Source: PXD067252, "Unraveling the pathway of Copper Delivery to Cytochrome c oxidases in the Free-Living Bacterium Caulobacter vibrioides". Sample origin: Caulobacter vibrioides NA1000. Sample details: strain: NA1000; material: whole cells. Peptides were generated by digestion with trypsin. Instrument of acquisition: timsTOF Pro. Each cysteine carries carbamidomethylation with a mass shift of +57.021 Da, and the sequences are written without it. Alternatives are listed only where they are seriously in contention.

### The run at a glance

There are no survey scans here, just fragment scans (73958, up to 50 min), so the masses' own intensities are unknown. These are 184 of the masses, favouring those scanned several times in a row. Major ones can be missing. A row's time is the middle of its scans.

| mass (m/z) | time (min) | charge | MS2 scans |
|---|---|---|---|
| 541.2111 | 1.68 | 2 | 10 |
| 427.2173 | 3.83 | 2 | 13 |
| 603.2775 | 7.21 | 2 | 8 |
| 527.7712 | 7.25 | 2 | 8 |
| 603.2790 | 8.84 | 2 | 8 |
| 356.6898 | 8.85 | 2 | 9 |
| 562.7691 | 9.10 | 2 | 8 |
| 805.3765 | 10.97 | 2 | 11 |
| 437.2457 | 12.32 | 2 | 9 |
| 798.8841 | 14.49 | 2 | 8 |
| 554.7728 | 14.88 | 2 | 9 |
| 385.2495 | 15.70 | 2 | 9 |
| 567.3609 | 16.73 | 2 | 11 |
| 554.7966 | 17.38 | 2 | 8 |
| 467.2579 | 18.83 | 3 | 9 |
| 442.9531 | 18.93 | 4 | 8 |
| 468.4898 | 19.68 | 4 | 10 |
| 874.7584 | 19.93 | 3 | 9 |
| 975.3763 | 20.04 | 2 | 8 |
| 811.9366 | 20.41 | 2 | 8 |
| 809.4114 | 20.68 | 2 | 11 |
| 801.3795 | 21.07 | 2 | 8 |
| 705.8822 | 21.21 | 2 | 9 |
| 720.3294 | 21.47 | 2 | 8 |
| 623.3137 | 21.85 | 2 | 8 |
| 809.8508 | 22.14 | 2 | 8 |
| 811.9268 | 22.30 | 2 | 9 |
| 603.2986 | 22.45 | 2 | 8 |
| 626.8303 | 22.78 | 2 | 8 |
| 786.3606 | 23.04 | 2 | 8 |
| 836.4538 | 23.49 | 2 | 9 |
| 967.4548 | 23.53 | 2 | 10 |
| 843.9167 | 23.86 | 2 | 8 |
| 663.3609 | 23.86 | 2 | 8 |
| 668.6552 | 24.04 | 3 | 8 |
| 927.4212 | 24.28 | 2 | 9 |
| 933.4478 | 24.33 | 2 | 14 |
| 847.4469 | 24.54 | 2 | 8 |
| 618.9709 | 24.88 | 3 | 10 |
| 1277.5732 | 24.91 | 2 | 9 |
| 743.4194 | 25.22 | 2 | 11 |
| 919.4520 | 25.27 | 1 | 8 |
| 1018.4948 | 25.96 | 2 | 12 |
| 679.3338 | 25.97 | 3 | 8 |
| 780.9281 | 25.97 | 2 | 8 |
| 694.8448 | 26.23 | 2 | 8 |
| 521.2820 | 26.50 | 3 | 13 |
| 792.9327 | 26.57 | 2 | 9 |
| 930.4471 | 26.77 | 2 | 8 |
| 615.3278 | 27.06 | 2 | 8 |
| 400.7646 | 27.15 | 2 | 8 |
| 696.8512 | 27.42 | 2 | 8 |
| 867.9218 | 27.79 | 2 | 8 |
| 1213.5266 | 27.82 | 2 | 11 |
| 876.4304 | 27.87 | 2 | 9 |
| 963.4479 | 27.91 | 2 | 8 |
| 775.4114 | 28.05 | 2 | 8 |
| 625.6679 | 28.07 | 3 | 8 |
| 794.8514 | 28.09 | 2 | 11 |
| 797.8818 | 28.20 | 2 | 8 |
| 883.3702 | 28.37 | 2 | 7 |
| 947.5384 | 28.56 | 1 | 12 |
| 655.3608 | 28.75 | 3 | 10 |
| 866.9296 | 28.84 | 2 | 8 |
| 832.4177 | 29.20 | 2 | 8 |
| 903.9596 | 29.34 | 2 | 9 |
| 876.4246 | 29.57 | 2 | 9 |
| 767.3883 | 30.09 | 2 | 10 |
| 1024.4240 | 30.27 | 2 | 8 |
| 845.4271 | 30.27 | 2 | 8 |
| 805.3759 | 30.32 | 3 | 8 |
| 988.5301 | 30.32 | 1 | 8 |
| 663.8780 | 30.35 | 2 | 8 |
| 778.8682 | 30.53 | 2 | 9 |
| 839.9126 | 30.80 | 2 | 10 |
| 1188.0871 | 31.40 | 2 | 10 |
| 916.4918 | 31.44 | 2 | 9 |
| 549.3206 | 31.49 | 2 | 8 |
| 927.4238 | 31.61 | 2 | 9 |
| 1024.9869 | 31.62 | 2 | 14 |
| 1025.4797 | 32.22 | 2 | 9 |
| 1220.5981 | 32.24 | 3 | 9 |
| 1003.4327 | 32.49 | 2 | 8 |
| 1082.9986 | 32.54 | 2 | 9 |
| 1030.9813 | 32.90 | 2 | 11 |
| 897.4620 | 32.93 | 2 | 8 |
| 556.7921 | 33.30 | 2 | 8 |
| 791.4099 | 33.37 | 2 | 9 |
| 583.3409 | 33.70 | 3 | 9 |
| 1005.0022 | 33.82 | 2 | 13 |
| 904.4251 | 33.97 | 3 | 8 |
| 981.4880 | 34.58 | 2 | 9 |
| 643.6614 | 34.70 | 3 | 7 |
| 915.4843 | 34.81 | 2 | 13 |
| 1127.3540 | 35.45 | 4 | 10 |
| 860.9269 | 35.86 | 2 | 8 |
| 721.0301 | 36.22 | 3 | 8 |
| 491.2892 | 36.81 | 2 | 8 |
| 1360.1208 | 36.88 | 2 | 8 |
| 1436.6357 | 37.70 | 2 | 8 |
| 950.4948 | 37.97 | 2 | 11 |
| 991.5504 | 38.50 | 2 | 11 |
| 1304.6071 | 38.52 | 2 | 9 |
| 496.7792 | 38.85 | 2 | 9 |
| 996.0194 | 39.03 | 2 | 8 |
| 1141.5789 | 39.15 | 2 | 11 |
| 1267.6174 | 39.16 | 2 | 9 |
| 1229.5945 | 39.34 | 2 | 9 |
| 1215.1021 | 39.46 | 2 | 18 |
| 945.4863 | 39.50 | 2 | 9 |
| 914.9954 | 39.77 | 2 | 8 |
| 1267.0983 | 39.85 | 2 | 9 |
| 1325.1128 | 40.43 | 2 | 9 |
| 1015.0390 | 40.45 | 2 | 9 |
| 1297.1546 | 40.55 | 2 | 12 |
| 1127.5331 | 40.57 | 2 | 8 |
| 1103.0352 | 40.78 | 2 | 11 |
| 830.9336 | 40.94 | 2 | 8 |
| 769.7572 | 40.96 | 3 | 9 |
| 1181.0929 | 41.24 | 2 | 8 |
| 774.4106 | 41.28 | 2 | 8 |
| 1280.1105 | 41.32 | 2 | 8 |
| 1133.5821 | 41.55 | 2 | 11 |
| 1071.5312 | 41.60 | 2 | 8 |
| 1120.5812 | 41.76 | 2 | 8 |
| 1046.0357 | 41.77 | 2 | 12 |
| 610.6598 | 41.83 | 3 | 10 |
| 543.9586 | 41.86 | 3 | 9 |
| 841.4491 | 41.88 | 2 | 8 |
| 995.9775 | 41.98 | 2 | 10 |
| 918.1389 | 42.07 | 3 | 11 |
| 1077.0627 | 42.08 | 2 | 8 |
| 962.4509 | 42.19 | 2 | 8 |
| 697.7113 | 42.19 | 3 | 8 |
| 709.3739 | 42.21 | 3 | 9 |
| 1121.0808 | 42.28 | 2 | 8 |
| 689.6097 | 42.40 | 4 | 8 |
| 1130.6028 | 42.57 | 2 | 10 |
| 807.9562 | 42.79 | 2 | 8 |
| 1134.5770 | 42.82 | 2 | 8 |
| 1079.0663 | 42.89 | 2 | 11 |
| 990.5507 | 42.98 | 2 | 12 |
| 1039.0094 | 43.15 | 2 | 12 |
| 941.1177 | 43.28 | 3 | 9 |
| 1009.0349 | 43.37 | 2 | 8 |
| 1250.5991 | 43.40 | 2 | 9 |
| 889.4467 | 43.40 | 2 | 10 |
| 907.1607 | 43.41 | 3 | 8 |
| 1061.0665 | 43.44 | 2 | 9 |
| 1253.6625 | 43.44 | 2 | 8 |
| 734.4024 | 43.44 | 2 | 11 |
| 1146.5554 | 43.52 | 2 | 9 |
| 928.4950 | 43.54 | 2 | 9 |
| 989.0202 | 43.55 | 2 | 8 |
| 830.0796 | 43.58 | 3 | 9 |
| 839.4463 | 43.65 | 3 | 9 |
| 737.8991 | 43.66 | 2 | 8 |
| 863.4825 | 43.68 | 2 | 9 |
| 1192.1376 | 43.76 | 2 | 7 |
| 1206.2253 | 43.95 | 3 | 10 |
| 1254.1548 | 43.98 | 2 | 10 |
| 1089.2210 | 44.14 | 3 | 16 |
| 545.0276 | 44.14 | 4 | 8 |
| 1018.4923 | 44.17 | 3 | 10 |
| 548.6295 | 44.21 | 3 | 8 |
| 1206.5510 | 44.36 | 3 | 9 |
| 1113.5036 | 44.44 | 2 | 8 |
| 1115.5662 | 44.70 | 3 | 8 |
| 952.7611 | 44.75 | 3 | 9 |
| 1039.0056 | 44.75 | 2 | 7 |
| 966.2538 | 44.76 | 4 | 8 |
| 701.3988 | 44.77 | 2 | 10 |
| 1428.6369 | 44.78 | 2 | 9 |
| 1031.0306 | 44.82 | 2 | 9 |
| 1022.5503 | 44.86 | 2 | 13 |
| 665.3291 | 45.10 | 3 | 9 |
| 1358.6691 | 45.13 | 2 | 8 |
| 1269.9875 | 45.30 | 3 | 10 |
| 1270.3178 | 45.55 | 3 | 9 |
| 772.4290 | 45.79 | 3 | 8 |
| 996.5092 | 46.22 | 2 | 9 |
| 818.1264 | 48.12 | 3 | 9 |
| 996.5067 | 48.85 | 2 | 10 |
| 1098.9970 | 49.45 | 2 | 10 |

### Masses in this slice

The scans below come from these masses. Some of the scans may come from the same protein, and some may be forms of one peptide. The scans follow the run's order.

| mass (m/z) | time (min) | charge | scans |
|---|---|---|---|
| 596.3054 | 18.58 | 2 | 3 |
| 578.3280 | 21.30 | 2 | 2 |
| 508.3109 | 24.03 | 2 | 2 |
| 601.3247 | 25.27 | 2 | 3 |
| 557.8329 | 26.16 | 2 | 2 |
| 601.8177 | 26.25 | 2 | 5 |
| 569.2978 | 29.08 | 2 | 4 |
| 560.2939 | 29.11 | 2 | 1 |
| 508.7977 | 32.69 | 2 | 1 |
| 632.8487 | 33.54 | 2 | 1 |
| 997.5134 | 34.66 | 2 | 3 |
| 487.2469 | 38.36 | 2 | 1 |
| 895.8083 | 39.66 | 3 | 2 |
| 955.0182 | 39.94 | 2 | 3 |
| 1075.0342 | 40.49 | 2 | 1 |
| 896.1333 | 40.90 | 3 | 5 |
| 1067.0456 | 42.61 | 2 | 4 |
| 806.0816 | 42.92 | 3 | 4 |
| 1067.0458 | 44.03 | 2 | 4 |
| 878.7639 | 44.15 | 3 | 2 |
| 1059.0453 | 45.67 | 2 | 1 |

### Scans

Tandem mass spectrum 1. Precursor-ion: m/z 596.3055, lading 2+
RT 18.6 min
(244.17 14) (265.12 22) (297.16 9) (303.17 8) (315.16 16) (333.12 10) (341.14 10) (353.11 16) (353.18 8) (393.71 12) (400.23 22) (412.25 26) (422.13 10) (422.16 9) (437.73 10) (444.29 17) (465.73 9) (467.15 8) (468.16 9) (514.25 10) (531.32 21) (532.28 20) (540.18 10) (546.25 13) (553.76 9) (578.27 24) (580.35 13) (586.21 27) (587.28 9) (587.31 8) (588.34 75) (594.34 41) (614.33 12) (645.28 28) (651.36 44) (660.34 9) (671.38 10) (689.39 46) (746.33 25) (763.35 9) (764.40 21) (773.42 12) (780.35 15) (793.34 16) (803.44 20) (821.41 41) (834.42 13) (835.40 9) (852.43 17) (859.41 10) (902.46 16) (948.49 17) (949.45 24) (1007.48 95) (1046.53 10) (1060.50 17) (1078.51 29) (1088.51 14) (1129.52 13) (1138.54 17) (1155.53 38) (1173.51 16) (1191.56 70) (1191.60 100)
Peaks accounted for:
244.17 y2
412.25 y4
580.35 y6
764.40 y8
821.41 y9
1007.48 y11
1078.51 y12
780.35 b9
1060.50 y12-H2O
353.18 b4-H2O
1191.60 p
Putative IDs:
- LAGEGDS[Dehydrated]PAPAPK, 55%
- LAGEGD[Dehydrated]SPAPAPK, 35%
Too few site-determining ions to place the modification firmly.
Source protein: Acetyltransferase component of pyruvate dehydrogenase complex (CCNA_01803, A0A0H3C893)

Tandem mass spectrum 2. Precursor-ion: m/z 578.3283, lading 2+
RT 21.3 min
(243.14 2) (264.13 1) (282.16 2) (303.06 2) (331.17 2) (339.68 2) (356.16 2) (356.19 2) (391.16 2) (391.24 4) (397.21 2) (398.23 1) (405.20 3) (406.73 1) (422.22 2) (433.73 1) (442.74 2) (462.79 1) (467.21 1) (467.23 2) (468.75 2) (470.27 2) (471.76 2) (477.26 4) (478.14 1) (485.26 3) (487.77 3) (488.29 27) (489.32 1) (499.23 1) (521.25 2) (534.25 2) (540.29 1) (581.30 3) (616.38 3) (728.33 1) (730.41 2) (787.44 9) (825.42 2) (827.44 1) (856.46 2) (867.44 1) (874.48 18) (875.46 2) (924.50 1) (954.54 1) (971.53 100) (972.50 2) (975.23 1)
Peaks accounted for:
391.24 y3
488.29 y4
616.38 y5
787.44 y7
874.48 y8
971.53 y9
540.29 b6
470.27 y4-H2O
856.46 y8-H2O
477.26 y9-H2O²⁺
356.16 PSGN internal
581.30 PSGNKP internal
Putative IDs:
- AIPSGNKPPFK, 99%
Source protein: Stomatin/prohibitin-related protein (CCNA_02619, A0A0H3CA87)

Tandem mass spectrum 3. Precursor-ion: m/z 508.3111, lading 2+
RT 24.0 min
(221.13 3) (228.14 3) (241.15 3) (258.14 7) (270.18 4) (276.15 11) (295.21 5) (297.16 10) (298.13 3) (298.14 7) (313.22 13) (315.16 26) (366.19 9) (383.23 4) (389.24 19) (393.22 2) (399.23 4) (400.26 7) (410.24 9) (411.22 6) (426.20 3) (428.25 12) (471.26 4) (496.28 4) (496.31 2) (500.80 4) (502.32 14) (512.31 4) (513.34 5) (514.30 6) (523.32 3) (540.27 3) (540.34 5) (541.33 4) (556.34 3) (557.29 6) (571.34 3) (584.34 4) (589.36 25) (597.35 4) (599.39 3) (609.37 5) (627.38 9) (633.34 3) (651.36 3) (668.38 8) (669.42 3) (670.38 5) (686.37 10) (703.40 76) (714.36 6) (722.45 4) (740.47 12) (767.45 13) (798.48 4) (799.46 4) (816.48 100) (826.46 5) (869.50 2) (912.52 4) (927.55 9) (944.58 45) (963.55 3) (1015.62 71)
Peaks accounted for:
276.15 y2
389.24 y3
502.32 y4
589.36 y5
703.40 y6
816.48 y7
944.58 y8
313.22 b3
514.30 b5
627.38 b6
740.47 b7
869.50 b8
258.14 y2-H2O
686.37 y6-NH3
798.48 y7-H2O
799.46 y7-NH3
927.55 y8-NH3
295.21 b3-H2O
410.24 b4-NH3
496.28 b5-H2O
609.37 b6-H2O
722.45 b7-H2O
599.39 a6
1015.62 p
228.14 IN internal
297.16 INS-H2O internal
315.16 INS internal
428.25 INSL internal
Putative IDs:
- AKINSLLEK, 99%
Source protein: Acetyltransferase component of pyruvate dehydrogenase complex (CCNA_01803, A0A0H3C893)

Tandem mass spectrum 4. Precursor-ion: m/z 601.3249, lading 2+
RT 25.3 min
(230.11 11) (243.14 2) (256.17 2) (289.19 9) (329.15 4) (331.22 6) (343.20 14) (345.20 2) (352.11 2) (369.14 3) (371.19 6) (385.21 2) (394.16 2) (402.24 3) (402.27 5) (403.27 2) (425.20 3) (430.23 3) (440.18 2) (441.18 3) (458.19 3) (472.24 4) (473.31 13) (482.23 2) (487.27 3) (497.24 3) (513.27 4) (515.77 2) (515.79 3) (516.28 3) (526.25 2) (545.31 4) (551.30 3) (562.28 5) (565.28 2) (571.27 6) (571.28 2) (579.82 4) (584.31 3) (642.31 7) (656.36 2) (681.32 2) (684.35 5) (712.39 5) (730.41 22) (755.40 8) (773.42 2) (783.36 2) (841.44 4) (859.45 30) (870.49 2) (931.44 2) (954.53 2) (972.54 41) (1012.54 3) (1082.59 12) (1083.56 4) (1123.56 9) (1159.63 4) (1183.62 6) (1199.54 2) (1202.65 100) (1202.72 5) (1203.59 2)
Peaks accounted for:
289.19 y3
402.27 y4
473.31 y5
730.41 y7
859.45 y8
430.23 y8²⁺
972.54 y9
230.11 b2
343.20 b3
472.24 b4
712.39 y7-H2O
841.44 y8-H2O
954.53 y9-H2O
1082.59 y10-H2O
1083.56 y10-NH3
783.36 b7-NH3
243.14 LE internal
256.17 ALA internal
329.15 QEA internal
371.19 QLE internal
385.21 EALA internal
458.19 EQEA internal
Putative IDs:
- TQLEQEALAAK, 99%
Source protein: Stomatin/prohibitin-related protein (CCNA_02619, A0A0H3CA87)

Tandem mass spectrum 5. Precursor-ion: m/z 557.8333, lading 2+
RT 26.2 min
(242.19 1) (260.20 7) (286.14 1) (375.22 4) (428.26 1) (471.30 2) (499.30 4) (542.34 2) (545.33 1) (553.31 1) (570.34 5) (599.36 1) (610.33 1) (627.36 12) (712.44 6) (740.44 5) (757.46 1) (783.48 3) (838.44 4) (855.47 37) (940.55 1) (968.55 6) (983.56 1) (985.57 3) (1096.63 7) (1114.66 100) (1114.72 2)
Peaks accounted for:
260.20 y2
375.22 y3
545.33 y5
428.26 b4
499.30 b5
570.34 b6
627.36 b7
740.44 b8
855.47 b9
968.55 b10
242.19 y2-H2O
940.55 y10-H2O
553.31 b6-NH3
610.33 b7-NH3
838.44 b9-NH3
471.30 a5
542.34 a6
599.36 a7
712.44 a8
1114.66 p
286.14 GLD internal
Putative IDs:
- RLASAAGLDLK, 99%
Source protein: Acetyltransferase component of pyruvate dehydrogenase complex (CCNA_01803, A0A0H3C893)

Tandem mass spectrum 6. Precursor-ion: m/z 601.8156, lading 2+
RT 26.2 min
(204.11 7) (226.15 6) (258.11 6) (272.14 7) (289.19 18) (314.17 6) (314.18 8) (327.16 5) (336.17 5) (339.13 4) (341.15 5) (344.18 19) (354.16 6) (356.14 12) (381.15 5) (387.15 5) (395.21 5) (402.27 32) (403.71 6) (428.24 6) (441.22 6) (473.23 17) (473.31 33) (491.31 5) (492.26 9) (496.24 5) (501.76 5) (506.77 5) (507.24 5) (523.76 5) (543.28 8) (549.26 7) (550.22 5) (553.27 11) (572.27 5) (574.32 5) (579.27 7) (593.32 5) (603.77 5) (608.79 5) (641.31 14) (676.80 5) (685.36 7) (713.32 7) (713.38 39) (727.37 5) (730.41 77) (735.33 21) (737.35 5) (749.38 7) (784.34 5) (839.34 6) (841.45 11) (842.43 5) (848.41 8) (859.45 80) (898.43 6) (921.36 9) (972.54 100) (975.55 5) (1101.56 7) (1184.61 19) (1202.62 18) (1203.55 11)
Relative to scan 4, the neutral mass is about 0.98 Da heavier. Recurring here: that scan's y3, y4, y5, y7, y8 and y9. Moved by the same mass: scan 4's b3 to 344.18, b4 to 473.23.
Peaks accounted for:
289.19 y3
402.27 y4
473.31 y5
730.41 y7
859.45 y8
972.54 y9
1101.56 y10
344.18 b3
473.23 b4
713.38 y7-NH3
841.45 y8-H2O
842.43 y8-NH3
327.16 b3-NH3
784.34 b7-NH3
387.15 EQE internal
Putative IDs:
- TQ[Deamidated]LEQEALAAK, 98%
Source protein: Stomatin/prohibitin-related protein (CCNA_02619, A0A0H3CA87)

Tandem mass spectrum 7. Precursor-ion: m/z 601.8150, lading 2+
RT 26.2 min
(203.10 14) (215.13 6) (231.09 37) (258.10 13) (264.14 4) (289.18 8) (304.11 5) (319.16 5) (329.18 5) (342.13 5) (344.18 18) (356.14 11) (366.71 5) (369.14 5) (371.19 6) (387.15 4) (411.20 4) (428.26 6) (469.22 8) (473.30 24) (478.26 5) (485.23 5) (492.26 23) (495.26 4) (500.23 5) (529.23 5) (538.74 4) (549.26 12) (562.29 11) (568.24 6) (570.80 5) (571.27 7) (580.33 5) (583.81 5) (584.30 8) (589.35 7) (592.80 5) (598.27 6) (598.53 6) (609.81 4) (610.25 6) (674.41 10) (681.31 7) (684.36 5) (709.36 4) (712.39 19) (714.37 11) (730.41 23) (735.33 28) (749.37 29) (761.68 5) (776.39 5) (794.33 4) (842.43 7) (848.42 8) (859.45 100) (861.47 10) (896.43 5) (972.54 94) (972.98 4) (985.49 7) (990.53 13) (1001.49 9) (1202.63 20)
Same precursor as scan 6 and at about the same time. The peaks in common include scan 6's b3, y3, y5, y7, y8 and y9.
Peaks accounted for:
289.18 y3
473.30 y5
730.41 y7
859.45 y8
972.54 y9
231.09 b2
344.18 b3
985.49 b9
712.39 y7-H2O
842.43 y8-NH3
478.26 y9-NH3²⁺
896.43 b8-H2O
203.10 a2
371.19 LEQ internal
387.15 EQE internal
500.23 Q[Deamidated]LEQ internal
Putative IDs:
- TQ[Deamidated]LEQEALAAK, 95%
Source protein: Stomatin/prohibitin-related protein (CCNA_02619, A0A0H3CA87)

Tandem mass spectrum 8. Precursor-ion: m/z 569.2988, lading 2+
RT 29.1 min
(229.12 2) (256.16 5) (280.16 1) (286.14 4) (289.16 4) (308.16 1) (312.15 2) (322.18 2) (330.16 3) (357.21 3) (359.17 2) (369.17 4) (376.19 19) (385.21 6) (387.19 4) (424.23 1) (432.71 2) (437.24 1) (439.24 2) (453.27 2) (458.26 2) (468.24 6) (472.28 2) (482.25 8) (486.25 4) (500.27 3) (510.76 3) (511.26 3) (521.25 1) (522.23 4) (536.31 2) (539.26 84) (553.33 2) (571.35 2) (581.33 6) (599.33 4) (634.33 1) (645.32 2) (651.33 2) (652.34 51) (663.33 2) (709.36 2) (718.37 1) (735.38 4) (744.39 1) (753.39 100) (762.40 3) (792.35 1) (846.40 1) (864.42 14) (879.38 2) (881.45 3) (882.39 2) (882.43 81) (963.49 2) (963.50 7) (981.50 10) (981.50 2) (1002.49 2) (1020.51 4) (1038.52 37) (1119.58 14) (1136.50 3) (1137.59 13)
Peaks accounted for:
289.16 y3
376.19 y4
539.26 y5
652.34 y6
753.39 y7
882.43 y8
981.50 y9
1038.52 y10
256.16 b3
385.21 b4
486.25 b5
599.33 b6
762.40 b7
359.17 y4-NH3
521.25 y5-H2O
522.23 y5-NH3
634.33 y6-H2O
735.38 y7-H2O
864.42 y8-H2O
432.71 y8-H2O²⁺
1020.51 y10-H2O
510.76 y10-H2O²⁺
468.24 b5-H2O
581.33 b6-H2O
744.39 b7-H2O
357.21 a4
458.26 a5
571.35 a6
1137.59 p
229.12 VE internal
286.14 GVE internal
312.15 VET-H2O internal
330.16 VET internal
387.19 GVET internal
511.26 y10-H2O²⁺+i
Putative IDs:
- VGVETLYSGGR, 99%
Source protein: Stomatin/prohibitin-related protein (CCNA_02619, A0A0H3CA87)

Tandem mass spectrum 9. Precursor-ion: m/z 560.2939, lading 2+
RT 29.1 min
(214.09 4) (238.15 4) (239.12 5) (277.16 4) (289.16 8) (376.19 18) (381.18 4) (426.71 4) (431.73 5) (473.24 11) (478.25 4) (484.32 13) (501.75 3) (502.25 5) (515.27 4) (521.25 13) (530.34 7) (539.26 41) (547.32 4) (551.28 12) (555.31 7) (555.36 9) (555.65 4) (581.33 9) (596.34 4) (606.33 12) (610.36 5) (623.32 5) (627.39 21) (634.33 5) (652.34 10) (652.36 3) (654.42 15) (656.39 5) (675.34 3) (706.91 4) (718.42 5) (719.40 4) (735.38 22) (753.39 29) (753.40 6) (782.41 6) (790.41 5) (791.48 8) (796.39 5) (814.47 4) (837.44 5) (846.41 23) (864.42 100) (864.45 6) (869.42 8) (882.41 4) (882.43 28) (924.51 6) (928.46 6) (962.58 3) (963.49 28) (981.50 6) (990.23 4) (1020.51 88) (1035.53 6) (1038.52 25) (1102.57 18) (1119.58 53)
Peaks accounted for: no ion series assigned
Putative IDs: unassigned

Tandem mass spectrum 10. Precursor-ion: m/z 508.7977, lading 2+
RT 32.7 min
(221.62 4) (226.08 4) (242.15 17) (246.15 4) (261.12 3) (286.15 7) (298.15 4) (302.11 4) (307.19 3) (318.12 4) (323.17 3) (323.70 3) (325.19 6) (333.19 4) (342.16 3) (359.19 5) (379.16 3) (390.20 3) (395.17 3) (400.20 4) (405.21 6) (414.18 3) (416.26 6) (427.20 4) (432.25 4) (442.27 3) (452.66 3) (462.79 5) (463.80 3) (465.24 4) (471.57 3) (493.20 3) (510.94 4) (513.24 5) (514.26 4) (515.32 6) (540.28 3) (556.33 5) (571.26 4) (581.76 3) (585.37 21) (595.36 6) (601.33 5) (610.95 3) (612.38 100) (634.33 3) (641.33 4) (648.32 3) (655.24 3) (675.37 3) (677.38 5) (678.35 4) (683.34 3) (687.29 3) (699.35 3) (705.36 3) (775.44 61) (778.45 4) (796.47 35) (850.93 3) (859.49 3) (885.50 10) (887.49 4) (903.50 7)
Peaks accounted for:
416.26 y3
515.32 y4
612.38 y5
775.44 y6
903.50 y7
242.15 b2
405.21 b3
601.33 b5
286.15 y2-NH3
595.36 y5-NH3
261.12 YP internal
Putative IDs:
- IQYPVIQR, 99%
Source protein: Stomatin/prohibitin-related protein (CCNA_02619, A0A0H3CA87)

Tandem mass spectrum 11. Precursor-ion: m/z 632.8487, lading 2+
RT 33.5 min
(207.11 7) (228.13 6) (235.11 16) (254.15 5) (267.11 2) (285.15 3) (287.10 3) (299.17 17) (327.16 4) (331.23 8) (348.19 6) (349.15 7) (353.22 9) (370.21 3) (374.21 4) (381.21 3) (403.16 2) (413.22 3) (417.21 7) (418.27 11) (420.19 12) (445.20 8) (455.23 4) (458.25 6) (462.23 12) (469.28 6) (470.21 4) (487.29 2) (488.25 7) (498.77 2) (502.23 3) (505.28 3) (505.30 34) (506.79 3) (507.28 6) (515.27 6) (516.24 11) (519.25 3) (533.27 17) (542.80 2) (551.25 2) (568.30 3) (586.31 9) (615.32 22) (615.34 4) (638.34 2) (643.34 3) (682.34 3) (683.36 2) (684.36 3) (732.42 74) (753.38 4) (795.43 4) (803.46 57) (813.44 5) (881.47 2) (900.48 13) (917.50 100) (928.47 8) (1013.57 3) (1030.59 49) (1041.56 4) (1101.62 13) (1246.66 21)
Peaks accounted for: no ion series assigned
Putative IDs: no peptide assigned

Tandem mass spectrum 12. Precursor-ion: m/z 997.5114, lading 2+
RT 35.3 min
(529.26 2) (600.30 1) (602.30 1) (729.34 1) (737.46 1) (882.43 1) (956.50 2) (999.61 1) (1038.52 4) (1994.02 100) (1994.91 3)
Peaks accounted for:
882.43 y8
1038.52 y10
529.26 b6
600.30 b7
729.34 b8
956.50 b10
1994.02 p
Putative IDs:
- SAVAAEAEKVGVETLYSGGR, 90%
Source protein: Stomatin/prohibitin-related protein (CCNA_02619, A0A0H3CA87)

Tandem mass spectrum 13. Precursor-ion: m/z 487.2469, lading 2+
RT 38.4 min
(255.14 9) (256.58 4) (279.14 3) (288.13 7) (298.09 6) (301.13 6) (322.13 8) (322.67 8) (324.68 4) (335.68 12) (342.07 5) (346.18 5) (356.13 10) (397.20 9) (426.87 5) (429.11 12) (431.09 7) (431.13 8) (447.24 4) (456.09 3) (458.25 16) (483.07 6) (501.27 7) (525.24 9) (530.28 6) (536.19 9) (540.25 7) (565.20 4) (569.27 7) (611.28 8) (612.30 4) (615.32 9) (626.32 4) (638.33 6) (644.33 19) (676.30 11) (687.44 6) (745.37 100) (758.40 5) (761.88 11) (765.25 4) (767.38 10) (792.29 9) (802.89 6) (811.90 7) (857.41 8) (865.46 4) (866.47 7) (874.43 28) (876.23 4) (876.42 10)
Peaks accounted for: no ion series assigned
Putative IDs: no confident match

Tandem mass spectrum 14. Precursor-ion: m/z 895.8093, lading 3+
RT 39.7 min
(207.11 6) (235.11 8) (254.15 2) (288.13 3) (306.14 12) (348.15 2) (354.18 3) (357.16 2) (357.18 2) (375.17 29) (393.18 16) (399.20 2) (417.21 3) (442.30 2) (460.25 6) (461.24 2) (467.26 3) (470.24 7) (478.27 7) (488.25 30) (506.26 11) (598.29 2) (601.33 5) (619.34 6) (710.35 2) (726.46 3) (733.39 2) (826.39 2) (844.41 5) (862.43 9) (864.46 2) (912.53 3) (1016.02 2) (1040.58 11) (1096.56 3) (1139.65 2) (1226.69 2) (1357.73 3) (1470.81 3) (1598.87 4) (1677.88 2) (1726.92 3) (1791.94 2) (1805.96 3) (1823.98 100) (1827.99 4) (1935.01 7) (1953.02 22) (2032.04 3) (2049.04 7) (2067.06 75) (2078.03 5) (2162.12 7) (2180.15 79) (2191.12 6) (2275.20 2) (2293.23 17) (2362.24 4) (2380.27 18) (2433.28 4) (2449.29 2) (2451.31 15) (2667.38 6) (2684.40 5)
Peaks accounted for:
442.30 y4
726.46 y6
912.53 y8
1040.58 y10
1139.65 y11
1226.69 y12
1357.73 y13
1470.81 y14
1598.87 y16
1726.92 y17
1823.98 y18
1953.02 y19
2067.06 y20
2180.15 y21
2293.23 y22
2380.27 y23
2451.31 y24
235.11 b2
306.14 b3
393.18 b4
506.26 b5
619.34 b6
733.39 b7
862.43 b8
1805.96 y18-H2O
1935.01 y19-H2O
2049.04 y20-H2O
2162.12 y21-H2O
2275.20 y22-H2O
2362.24 y23-H2O
2433.28 y24-H2O
288.13 b3-H2O
375.17 b4-H2O
488.25 b5-H2O
601.33 b6-H2O
844.41 b8-H2O
207.11 a2
478.27 a5
354.18 PQGA internal
357.18 INE internal
467.26 PQGAI internal
Putative IDs:
- SFASIINEPQGAIMSVGAGEQRPVVK, 99%
Source protein: Acetyltransferase component of pyruvate dehydrogenase complex (CCNA_01803, A0A0H3C893)

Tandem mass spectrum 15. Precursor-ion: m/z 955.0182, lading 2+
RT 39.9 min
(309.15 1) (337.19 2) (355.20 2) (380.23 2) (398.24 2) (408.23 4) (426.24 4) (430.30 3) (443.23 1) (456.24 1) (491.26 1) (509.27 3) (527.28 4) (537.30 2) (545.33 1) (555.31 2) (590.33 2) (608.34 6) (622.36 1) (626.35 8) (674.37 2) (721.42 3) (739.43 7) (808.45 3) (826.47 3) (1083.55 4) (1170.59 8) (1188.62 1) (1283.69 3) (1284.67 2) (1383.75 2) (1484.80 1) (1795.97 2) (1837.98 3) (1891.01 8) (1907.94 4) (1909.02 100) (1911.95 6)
Peaks accounted for:
608.34 y5
721.42 y6
808.45 y7
1795.97 y16
1188.62 b11
590.33 y5-H2O
1170.59 b11-H2O
1283.69 b12-H2O
1284.67 b12-NH3
Putative IDs:
- LLAQIDKDFGSLDAFKK, 90%
Source protein: Superoxide dismutase (CCNA_01855, A0A0H3C8Y7)

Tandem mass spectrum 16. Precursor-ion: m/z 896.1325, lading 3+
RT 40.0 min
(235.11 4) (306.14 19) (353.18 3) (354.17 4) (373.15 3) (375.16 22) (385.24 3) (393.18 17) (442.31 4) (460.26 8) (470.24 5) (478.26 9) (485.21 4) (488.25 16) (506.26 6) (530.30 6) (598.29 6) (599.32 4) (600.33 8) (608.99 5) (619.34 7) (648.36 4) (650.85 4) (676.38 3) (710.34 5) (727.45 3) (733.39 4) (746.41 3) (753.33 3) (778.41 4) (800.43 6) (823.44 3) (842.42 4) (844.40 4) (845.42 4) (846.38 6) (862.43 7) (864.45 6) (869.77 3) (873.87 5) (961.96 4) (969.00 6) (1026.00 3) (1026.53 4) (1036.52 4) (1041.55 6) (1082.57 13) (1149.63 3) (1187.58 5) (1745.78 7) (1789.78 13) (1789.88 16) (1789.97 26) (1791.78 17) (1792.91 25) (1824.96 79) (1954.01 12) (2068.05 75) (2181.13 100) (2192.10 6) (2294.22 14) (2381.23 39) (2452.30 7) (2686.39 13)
Compared with scan 14, the neutral mass is about 0.97 Da heavier. The peaks in common include that scan's b2, b3, b4, b5, b6, b7, b8 and y4. Shifted by that mass: that scan's y10 to 1041.55, y18 to 1824.96, y19 to 1954.01, y20 to 2068.05, y21 to 2181.13.
Peaks accounted for:
442.31 y4
727.45 y6
1041.55 y10
800.43 y16²⁺
864.45 y17²⁺
1824.96 y18
1954.01 y19
2068.05 y20
2181.13 y21
2294.22 y22
2381.23 y23
2452.30 y24
235.11 b2
306.14 b3
393.18 b4
506.26 b5
619.34 b6
733.39 b7
862.43 b8
969.00 y19-NH3²⁺
1026.00 y20-NH3²⁺
1082.57 y21-NH3²⁺
375.16 b4-H2O
488.25 b5-H2O
478.26 a5
2686.39 p
Putative IDs:
- SFASIINEPQGAIMSVGAGEQ[Deamidated]RPVVK, 90%
Source protein: Acetyltransferase component of pyruvate dehydrogenase complex (CCNA_01803, A0A0H3C893)

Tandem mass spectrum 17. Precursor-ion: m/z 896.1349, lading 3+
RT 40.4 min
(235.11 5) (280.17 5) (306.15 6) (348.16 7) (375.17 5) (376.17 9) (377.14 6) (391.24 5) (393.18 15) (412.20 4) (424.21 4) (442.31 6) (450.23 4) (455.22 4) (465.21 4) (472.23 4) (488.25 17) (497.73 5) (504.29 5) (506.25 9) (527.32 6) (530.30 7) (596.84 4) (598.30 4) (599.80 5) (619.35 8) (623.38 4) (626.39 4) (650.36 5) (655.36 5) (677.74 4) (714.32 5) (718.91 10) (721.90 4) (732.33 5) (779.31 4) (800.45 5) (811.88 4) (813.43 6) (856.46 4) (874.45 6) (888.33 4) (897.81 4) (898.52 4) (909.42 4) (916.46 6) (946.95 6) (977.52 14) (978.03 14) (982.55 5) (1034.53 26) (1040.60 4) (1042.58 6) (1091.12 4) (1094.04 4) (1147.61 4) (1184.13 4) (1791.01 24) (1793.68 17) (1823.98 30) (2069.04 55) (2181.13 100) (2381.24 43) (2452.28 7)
Same precursor as scan 16 and at about the same time. A modification may sit on another residue here, which would move the fragments between the two sites. The peaks in common include scan 16's b3, b4, b5, b6, y4, y21, y23 and y24.
Peaks accounted for:
442.31 y4
1040.60 y10
1823.98 y18
1034.53 y20²⁺
2181.13 y21
1147.61 y22²⁺
2381.24 y23
2452.28 y24
235.11 b2
306.15 b3
393.18 b4
506.25 b5
619.35 b6
375.17 b4-H2O
488.25 b5-H2O
Putative IDs:
- SFASIIN[Deamidated]EPQGAIMSVGAGEQRPVVK, 65%
- SFASIINEPQ[Deamidated]GAIMSVGAGEQRPVVK, 10%
Too few site-determining ions to place the modification firmly.
Source protein: Acetyltransferase component of pyruvate dehydrogenase complex (CCNA_01803, A0A0H3C893), if the peptide is right

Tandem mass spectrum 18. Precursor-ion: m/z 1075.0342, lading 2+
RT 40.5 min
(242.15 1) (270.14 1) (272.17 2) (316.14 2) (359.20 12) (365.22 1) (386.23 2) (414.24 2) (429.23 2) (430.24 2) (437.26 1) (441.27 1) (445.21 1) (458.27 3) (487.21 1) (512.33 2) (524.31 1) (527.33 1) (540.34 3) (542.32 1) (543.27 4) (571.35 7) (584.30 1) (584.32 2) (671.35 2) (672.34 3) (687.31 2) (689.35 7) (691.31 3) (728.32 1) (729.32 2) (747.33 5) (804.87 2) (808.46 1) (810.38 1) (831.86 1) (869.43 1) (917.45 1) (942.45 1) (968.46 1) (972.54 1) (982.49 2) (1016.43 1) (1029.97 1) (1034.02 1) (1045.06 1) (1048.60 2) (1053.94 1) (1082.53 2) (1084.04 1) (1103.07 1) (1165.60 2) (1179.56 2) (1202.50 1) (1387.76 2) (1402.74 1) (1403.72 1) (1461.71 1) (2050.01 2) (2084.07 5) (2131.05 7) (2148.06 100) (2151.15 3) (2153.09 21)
Peaks accounted for:
272.17 y2
359.20 y3
458.27 y4
571.35 y5
414.24 b4
543.27 b5
747.33 b7
729.32 b7-H2O
2148.06 p
Putative IDs:
- VSNIEM[Oxidation]GPEGATFDIIVSPR via the M+1 peak, 90%
Source protein: UDP-N-acetylmuramate--L-alanine ligase (murC, B8H086)

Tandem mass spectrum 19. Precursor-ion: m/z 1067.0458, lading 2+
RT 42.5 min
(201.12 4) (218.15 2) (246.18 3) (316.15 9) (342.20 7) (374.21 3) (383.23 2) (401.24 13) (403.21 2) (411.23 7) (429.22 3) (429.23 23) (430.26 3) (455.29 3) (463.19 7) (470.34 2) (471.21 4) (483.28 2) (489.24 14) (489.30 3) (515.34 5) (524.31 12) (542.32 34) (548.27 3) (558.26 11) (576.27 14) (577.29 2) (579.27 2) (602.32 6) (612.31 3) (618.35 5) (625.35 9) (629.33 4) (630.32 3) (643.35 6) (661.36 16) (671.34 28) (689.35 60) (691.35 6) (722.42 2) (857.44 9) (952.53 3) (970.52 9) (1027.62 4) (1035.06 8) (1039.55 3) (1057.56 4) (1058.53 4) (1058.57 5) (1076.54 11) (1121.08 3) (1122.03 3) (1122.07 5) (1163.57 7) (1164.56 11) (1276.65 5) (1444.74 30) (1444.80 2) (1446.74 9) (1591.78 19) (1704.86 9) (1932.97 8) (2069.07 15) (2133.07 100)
Peaks accounted for:
218.15 y2
489.30 y5
618.35 y6
1076.54 y10
1163.57 y11
1276.65 y12
1444.74 y14
1591.78 y15
1704.86 y16
1932.97 y18
201.12 b2
316.15 b3
429.23 b4
542.32 b5
689.35 b6
857.44 b8
970.52 b9
1057.56 b10
630.32 y12-NH3²⁺
411.23 b4-H2O
524.31 b5-H2O
671.34 b6-H2O
952.53 b9-H2O
1039.55 b10-H2O
401.24 a4
661.36 a6
1058.53 p-NH3²⁺
2133.07 p
342.20 IDI internal
429.22 LM[Oxidation]PA internal
455.29 IDIL internal
489.24 DILM[Oxidation] internal
1058.57 b10+i
Putative IDs:
- SIDILM[Oxidation]PALSPTMEEGTLAK, 99%
Source protein: Acetyltransferase component of pyruvate dehydrogenase complex (CCNA_01803, A0A0H3C893)

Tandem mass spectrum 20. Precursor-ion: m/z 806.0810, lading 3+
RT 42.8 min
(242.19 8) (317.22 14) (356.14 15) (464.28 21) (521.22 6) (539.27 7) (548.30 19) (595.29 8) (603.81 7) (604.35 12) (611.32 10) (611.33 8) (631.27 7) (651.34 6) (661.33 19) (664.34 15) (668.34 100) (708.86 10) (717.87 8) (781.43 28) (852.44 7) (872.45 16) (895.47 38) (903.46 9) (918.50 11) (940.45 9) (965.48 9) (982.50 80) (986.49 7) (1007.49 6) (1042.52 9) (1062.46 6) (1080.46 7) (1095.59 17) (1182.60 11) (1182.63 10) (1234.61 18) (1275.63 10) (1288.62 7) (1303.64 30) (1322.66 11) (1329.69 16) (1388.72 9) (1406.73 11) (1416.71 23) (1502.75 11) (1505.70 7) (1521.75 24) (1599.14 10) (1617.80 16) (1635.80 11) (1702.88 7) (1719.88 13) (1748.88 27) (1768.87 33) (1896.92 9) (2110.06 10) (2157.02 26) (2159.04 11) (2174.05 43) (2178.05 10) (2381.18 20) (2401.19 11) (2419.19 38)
Peaks accounted for:
317.22 y3
464.28 y4
611.33 y5
668.34 y6
781.43 y7
895.47 y8
982.50 y9
1095.59 y10
548.30 y10²⁺
1182.63 y11
1329.69 y12
242.19 b2
872.45 b7
986.49 b9
1234.61 b11
661.33 b12²⁺
717.87 b13²⁺
1521.75 b14
1635.80 b15
1748.88 b16
903.46 b17²⁺
2157.02 b20
604.35 y6-CH4SO
918.50 y9-CH4SO
965.48 y9-NH3
1303.64 b12-H2O
1416.71 b13-H2O
708.86 b13-H2O²⁺
1617.80 b15-H2O
356.14 PEE internal
631.27 PEEFQ internal
Putative IDs:
- LKPEEFQGGTFSISNLGM[Oxidation]FGIK, 99%
Source protein: Acetyltransferase component of pyruvate dehydrogenase complex (CCNA_01803, A0A0H3C893)

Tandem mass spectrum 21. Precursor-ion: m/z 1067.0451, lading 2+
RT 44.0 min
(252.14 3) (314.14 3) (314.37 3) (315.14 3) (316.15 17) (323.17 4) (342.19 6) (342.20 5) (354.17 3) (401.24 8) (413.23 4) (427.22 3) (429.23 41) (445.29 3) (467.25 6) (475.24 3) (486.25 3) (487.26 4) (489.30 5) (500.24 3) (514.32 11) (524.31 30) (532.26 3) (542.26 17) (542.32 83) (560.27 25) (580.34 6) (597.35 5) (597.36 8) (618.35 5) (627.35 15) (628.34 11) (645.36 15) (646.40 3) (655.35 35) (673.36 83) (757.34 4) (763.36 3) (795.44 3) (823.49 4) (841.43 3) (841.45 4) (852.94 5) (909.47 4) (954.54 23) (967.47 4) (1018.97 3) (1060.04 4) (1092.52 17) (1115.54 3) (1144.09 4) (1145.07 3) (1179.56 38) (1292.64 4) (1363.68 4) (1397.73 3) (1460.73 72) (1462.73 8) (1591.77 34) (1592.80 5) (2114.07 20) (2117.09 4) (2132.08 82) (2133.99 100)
The same precursor as scan 19. A modification may sit on another residue here, which would move the fragments between the two sites. The peaks in common include that scan's b3, b4, b5, y5, y6 and y15.
Peaks accounted for:
489.30 y5
618.35 y6
1092.52 y10
1179.56 y11
1292.64 y12
1363.68 y13
1460.73 y14
1591.77 y15
852.94 y16²⁺
909.47 y17²⁺
316.15 b3
429.23 b4
542.32 b5
673.36 b6
841.45 b8
954.54 b9
524.31 b5-H2O
655.35 b6-H2O
401.24 a4
514.32 a5
342.20 IDI internal
413.23 LMPA internal
Putative IDs:
- SIDILMPALSPTM[Oxidation]EEGTLAK, 99%
Source protein: Acetyltransferase component of pyruvate dehydrogenase complex (CCNA_01803, A0A0H3C893)

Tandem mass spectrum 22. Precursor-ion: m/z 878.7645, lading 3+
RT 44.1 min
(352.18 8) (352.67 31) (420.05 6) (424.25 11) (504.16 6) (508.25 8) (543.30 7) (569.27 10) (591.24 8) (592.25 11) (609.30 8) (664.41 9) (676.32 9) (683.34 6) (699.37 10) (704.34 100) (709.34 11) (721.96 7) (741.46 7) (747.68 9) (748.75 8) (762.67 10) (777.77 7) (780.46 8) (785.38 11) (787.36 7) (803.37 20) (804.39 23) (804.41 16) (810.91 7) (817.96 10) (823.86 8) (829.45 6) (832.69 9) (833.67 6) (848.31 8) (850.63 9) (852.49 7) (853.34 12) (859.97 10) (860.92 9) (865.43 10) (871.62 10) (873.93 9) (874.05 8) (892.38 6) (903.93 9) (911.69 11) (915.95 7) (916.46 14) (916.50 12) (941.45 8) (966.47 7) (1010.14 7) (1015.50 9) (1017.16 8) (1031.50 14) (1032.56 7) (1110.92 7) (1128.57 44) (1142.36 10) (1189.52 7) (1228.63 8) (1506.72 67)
Peaks accounted for:
704.34 y6
352.67 y6²⁺
916.50 y8
1031.50 y9
1506.72 y14
699.37 b6
1015.50 b9
1128.57 b10
852.49 y8-CH4SO
941.45 b8-NH3
591.24 PAGSYD internal
Putative IDs:
- QIQSLEQMGIPAGSYDLVPLDGM[Oxidation]R, 90%
Source protein: Acetyltransferase component of pyruvate dehydrogenase complex (CCNA_01803, A0A0H3C893)

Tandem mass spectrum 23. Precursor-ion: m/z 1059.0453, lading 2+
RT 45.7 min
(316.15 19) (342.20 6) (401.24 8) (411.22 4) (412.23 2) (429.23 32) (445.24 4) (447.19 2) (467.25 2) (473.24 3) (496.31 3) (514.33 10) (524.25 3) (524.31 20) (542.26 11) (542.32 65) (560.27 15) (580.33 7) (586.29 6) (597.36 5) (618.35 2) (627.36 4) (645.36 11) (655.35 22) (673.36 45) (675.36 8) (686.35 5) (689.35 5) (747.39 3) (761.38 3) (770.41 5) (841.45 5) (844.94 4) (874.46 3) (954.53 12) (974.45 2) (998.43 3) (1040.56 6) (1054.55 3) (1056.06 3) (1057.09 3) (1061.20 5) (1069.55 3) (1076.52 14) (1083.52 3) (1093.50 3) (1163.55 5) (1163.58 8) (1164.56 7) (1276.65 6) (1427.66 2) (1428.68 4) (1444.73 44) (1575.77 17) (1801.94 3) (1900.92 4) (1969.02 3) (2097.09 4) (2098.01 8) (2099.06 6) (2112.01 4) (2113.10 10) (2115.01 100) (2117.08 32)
Compared with scan 21, this peptide measures about 16.00 Da lighter. The peaks in common include that scan's b3, b4, b5, b6, b8, b9 and y6. Moved by the same mass: scan 21's y10 to 1076.52, y11 to 1163.55, y12 to 1276.65, y14 to 1444.73, y15 to 1575.77.
Peaks accounted for:
618.35 y6
747.39 y7
1076.52 y10
1163.55 y11
1276.65 y12
1444.73 y14
1575.77 y15
844.94 y16²⁺
1801.94 y17
316.15 b3
429.23 b4
542.32 b5
673.36 b6
770.41 b7
841.45 b8
954.53 b9
411.22 b4-H2O
524.31 b5-H2O
655.35 b6-H2O
401.24 a4
514.33 a5
645.36 a6
2117.08 p
342.20 IDI internal
473.24 DILM internal
Putative IDs:
- SIDILMPALSPTMEEGTLAK, 99%
Source protein: Acetyltransferase component of pyruvate dehydrogenase complex (CCNA_01803, A0A0H3C893)

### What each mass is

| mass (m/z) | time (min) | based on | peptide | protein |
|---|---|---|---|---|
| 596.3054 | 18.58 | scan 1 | LAGEGDS[Dehydrated]PAPAPK (site uncertain) | Acetyltransferase component of pyruvate dehydrogenase complex (A0A0H3C893) |
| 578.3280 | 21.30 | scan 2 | AIPSGNKPPFK | Stomatin/prohibitin-related protein (A0A0H3CA87) |
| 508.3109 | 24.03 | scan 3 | AKINSLLEK | Acetyltransferase component of pyruvate dehydrogenase complex (A0A0H3C893) |
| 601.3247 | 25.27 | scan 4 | TQLEQEALAAK | Stomatin/prohibitin-related protein (A0A0H3CA87) |
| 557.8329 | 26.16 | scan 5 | RLASAAGLDLK | Acetyltransferase component of pyruvate dehydrogenase complex (A0A0H3C893) |
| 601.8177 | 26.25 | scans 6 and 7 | TQ[Deamidated]LEQEALAAK | Stomatin/prohibitin-related protein (A0A0H3CA87) |
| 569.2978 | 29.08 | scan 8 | VGVETLYSGGR | Stomatin/prohibitin-related protein (A0A0H3CA87) |
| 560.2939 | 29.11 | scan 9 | unlabelled | - |
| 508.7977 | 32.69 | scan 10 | IQYPVIQR | Stomatin/prohibitin-related protein (A0A0H3CA87) |
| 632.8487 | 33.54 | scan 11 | unlabelled | - |
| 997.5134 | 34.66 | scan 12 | SAVAAEAEKVGVETLYSGGR | Stomatin/prohibitin-related protein (A0A0H3CA87) |
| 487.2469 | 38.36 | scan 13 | unlabelled | - |
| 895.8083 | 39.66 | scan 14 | SFASIINEPQGAIMSVGAGEQRPVVK | Acetyltransferase component of pyruvate dehydrogenase complex (A0A0H3C893) |
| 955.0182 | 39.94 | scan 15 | LLAQIDKDFGSLDAFKK | Superoxide dismutase (A0A0H3C8Y7) |
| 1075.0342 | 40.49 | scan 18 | VSNIEM[Oxidation]GPEGATFDIIVSPR via the M+1 peak | murC |
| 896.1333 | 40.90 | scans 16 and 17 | SFASIINEPQGAIMSVGAGEQ[Deamidated]RPVVK | Acetyltransferase component of pyruvate dehydrogenase complex (A0A0H3C893) |
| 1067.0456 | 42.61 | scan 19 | SIDILM[Oxidation]PALSPTMEEGTLAK | Acetyltransferase component of pyruvate dehydrogenase complex (A0A0H3C893) |
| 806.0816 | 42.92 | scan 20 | LKPEEFQGGTFSISNLGM[Oxidation]FGIK | Acetyltransferase component of pyruvate dehydrogenase complex (A0A0H3C893) |
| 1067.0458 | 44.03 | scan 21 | SIDILMPALSPTM[Oxidation]EEGTLAK | Acetyltransferase component of pyruvate dehydrogenase complex (A0A0H3C893) |
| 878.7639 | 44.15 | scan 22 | QIQSLEQMGIPAGSYDLVPLDGM[Oxidation]R | Acetyltransferase component of pyruvate dehydrogenase complex (A0A0H3C893) |
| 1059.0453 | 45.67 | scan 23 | SIDILMPALSPTMEEGTLAK | Acetyltransferase component of pyruvate dehydrogenase complex (A0A0H3C893) |

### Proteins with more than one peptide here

- Scans 1, 3, 5, 14, 16, 19, 20, 21, 22 and 23: 7 peptides of Acetyltransferase component of pyruvate dehydrogenase complex (CCNA_01803, A0A0H3C893). These scans cover residues 2-21, 77-89, 132-142, 188-211, 244-252 and 336-383 of its 428 residues. Scan 17 may belong here too.
- Scans 2, 4, 6, 7, 8, 10 and 12: 5 peptides of Stomatin/prohibitin-related protein (CCNA_02619, A0A0H3CA87). These scans cover residues 7-17, 88-95, 163-182 and 227-237 of its 301 residues.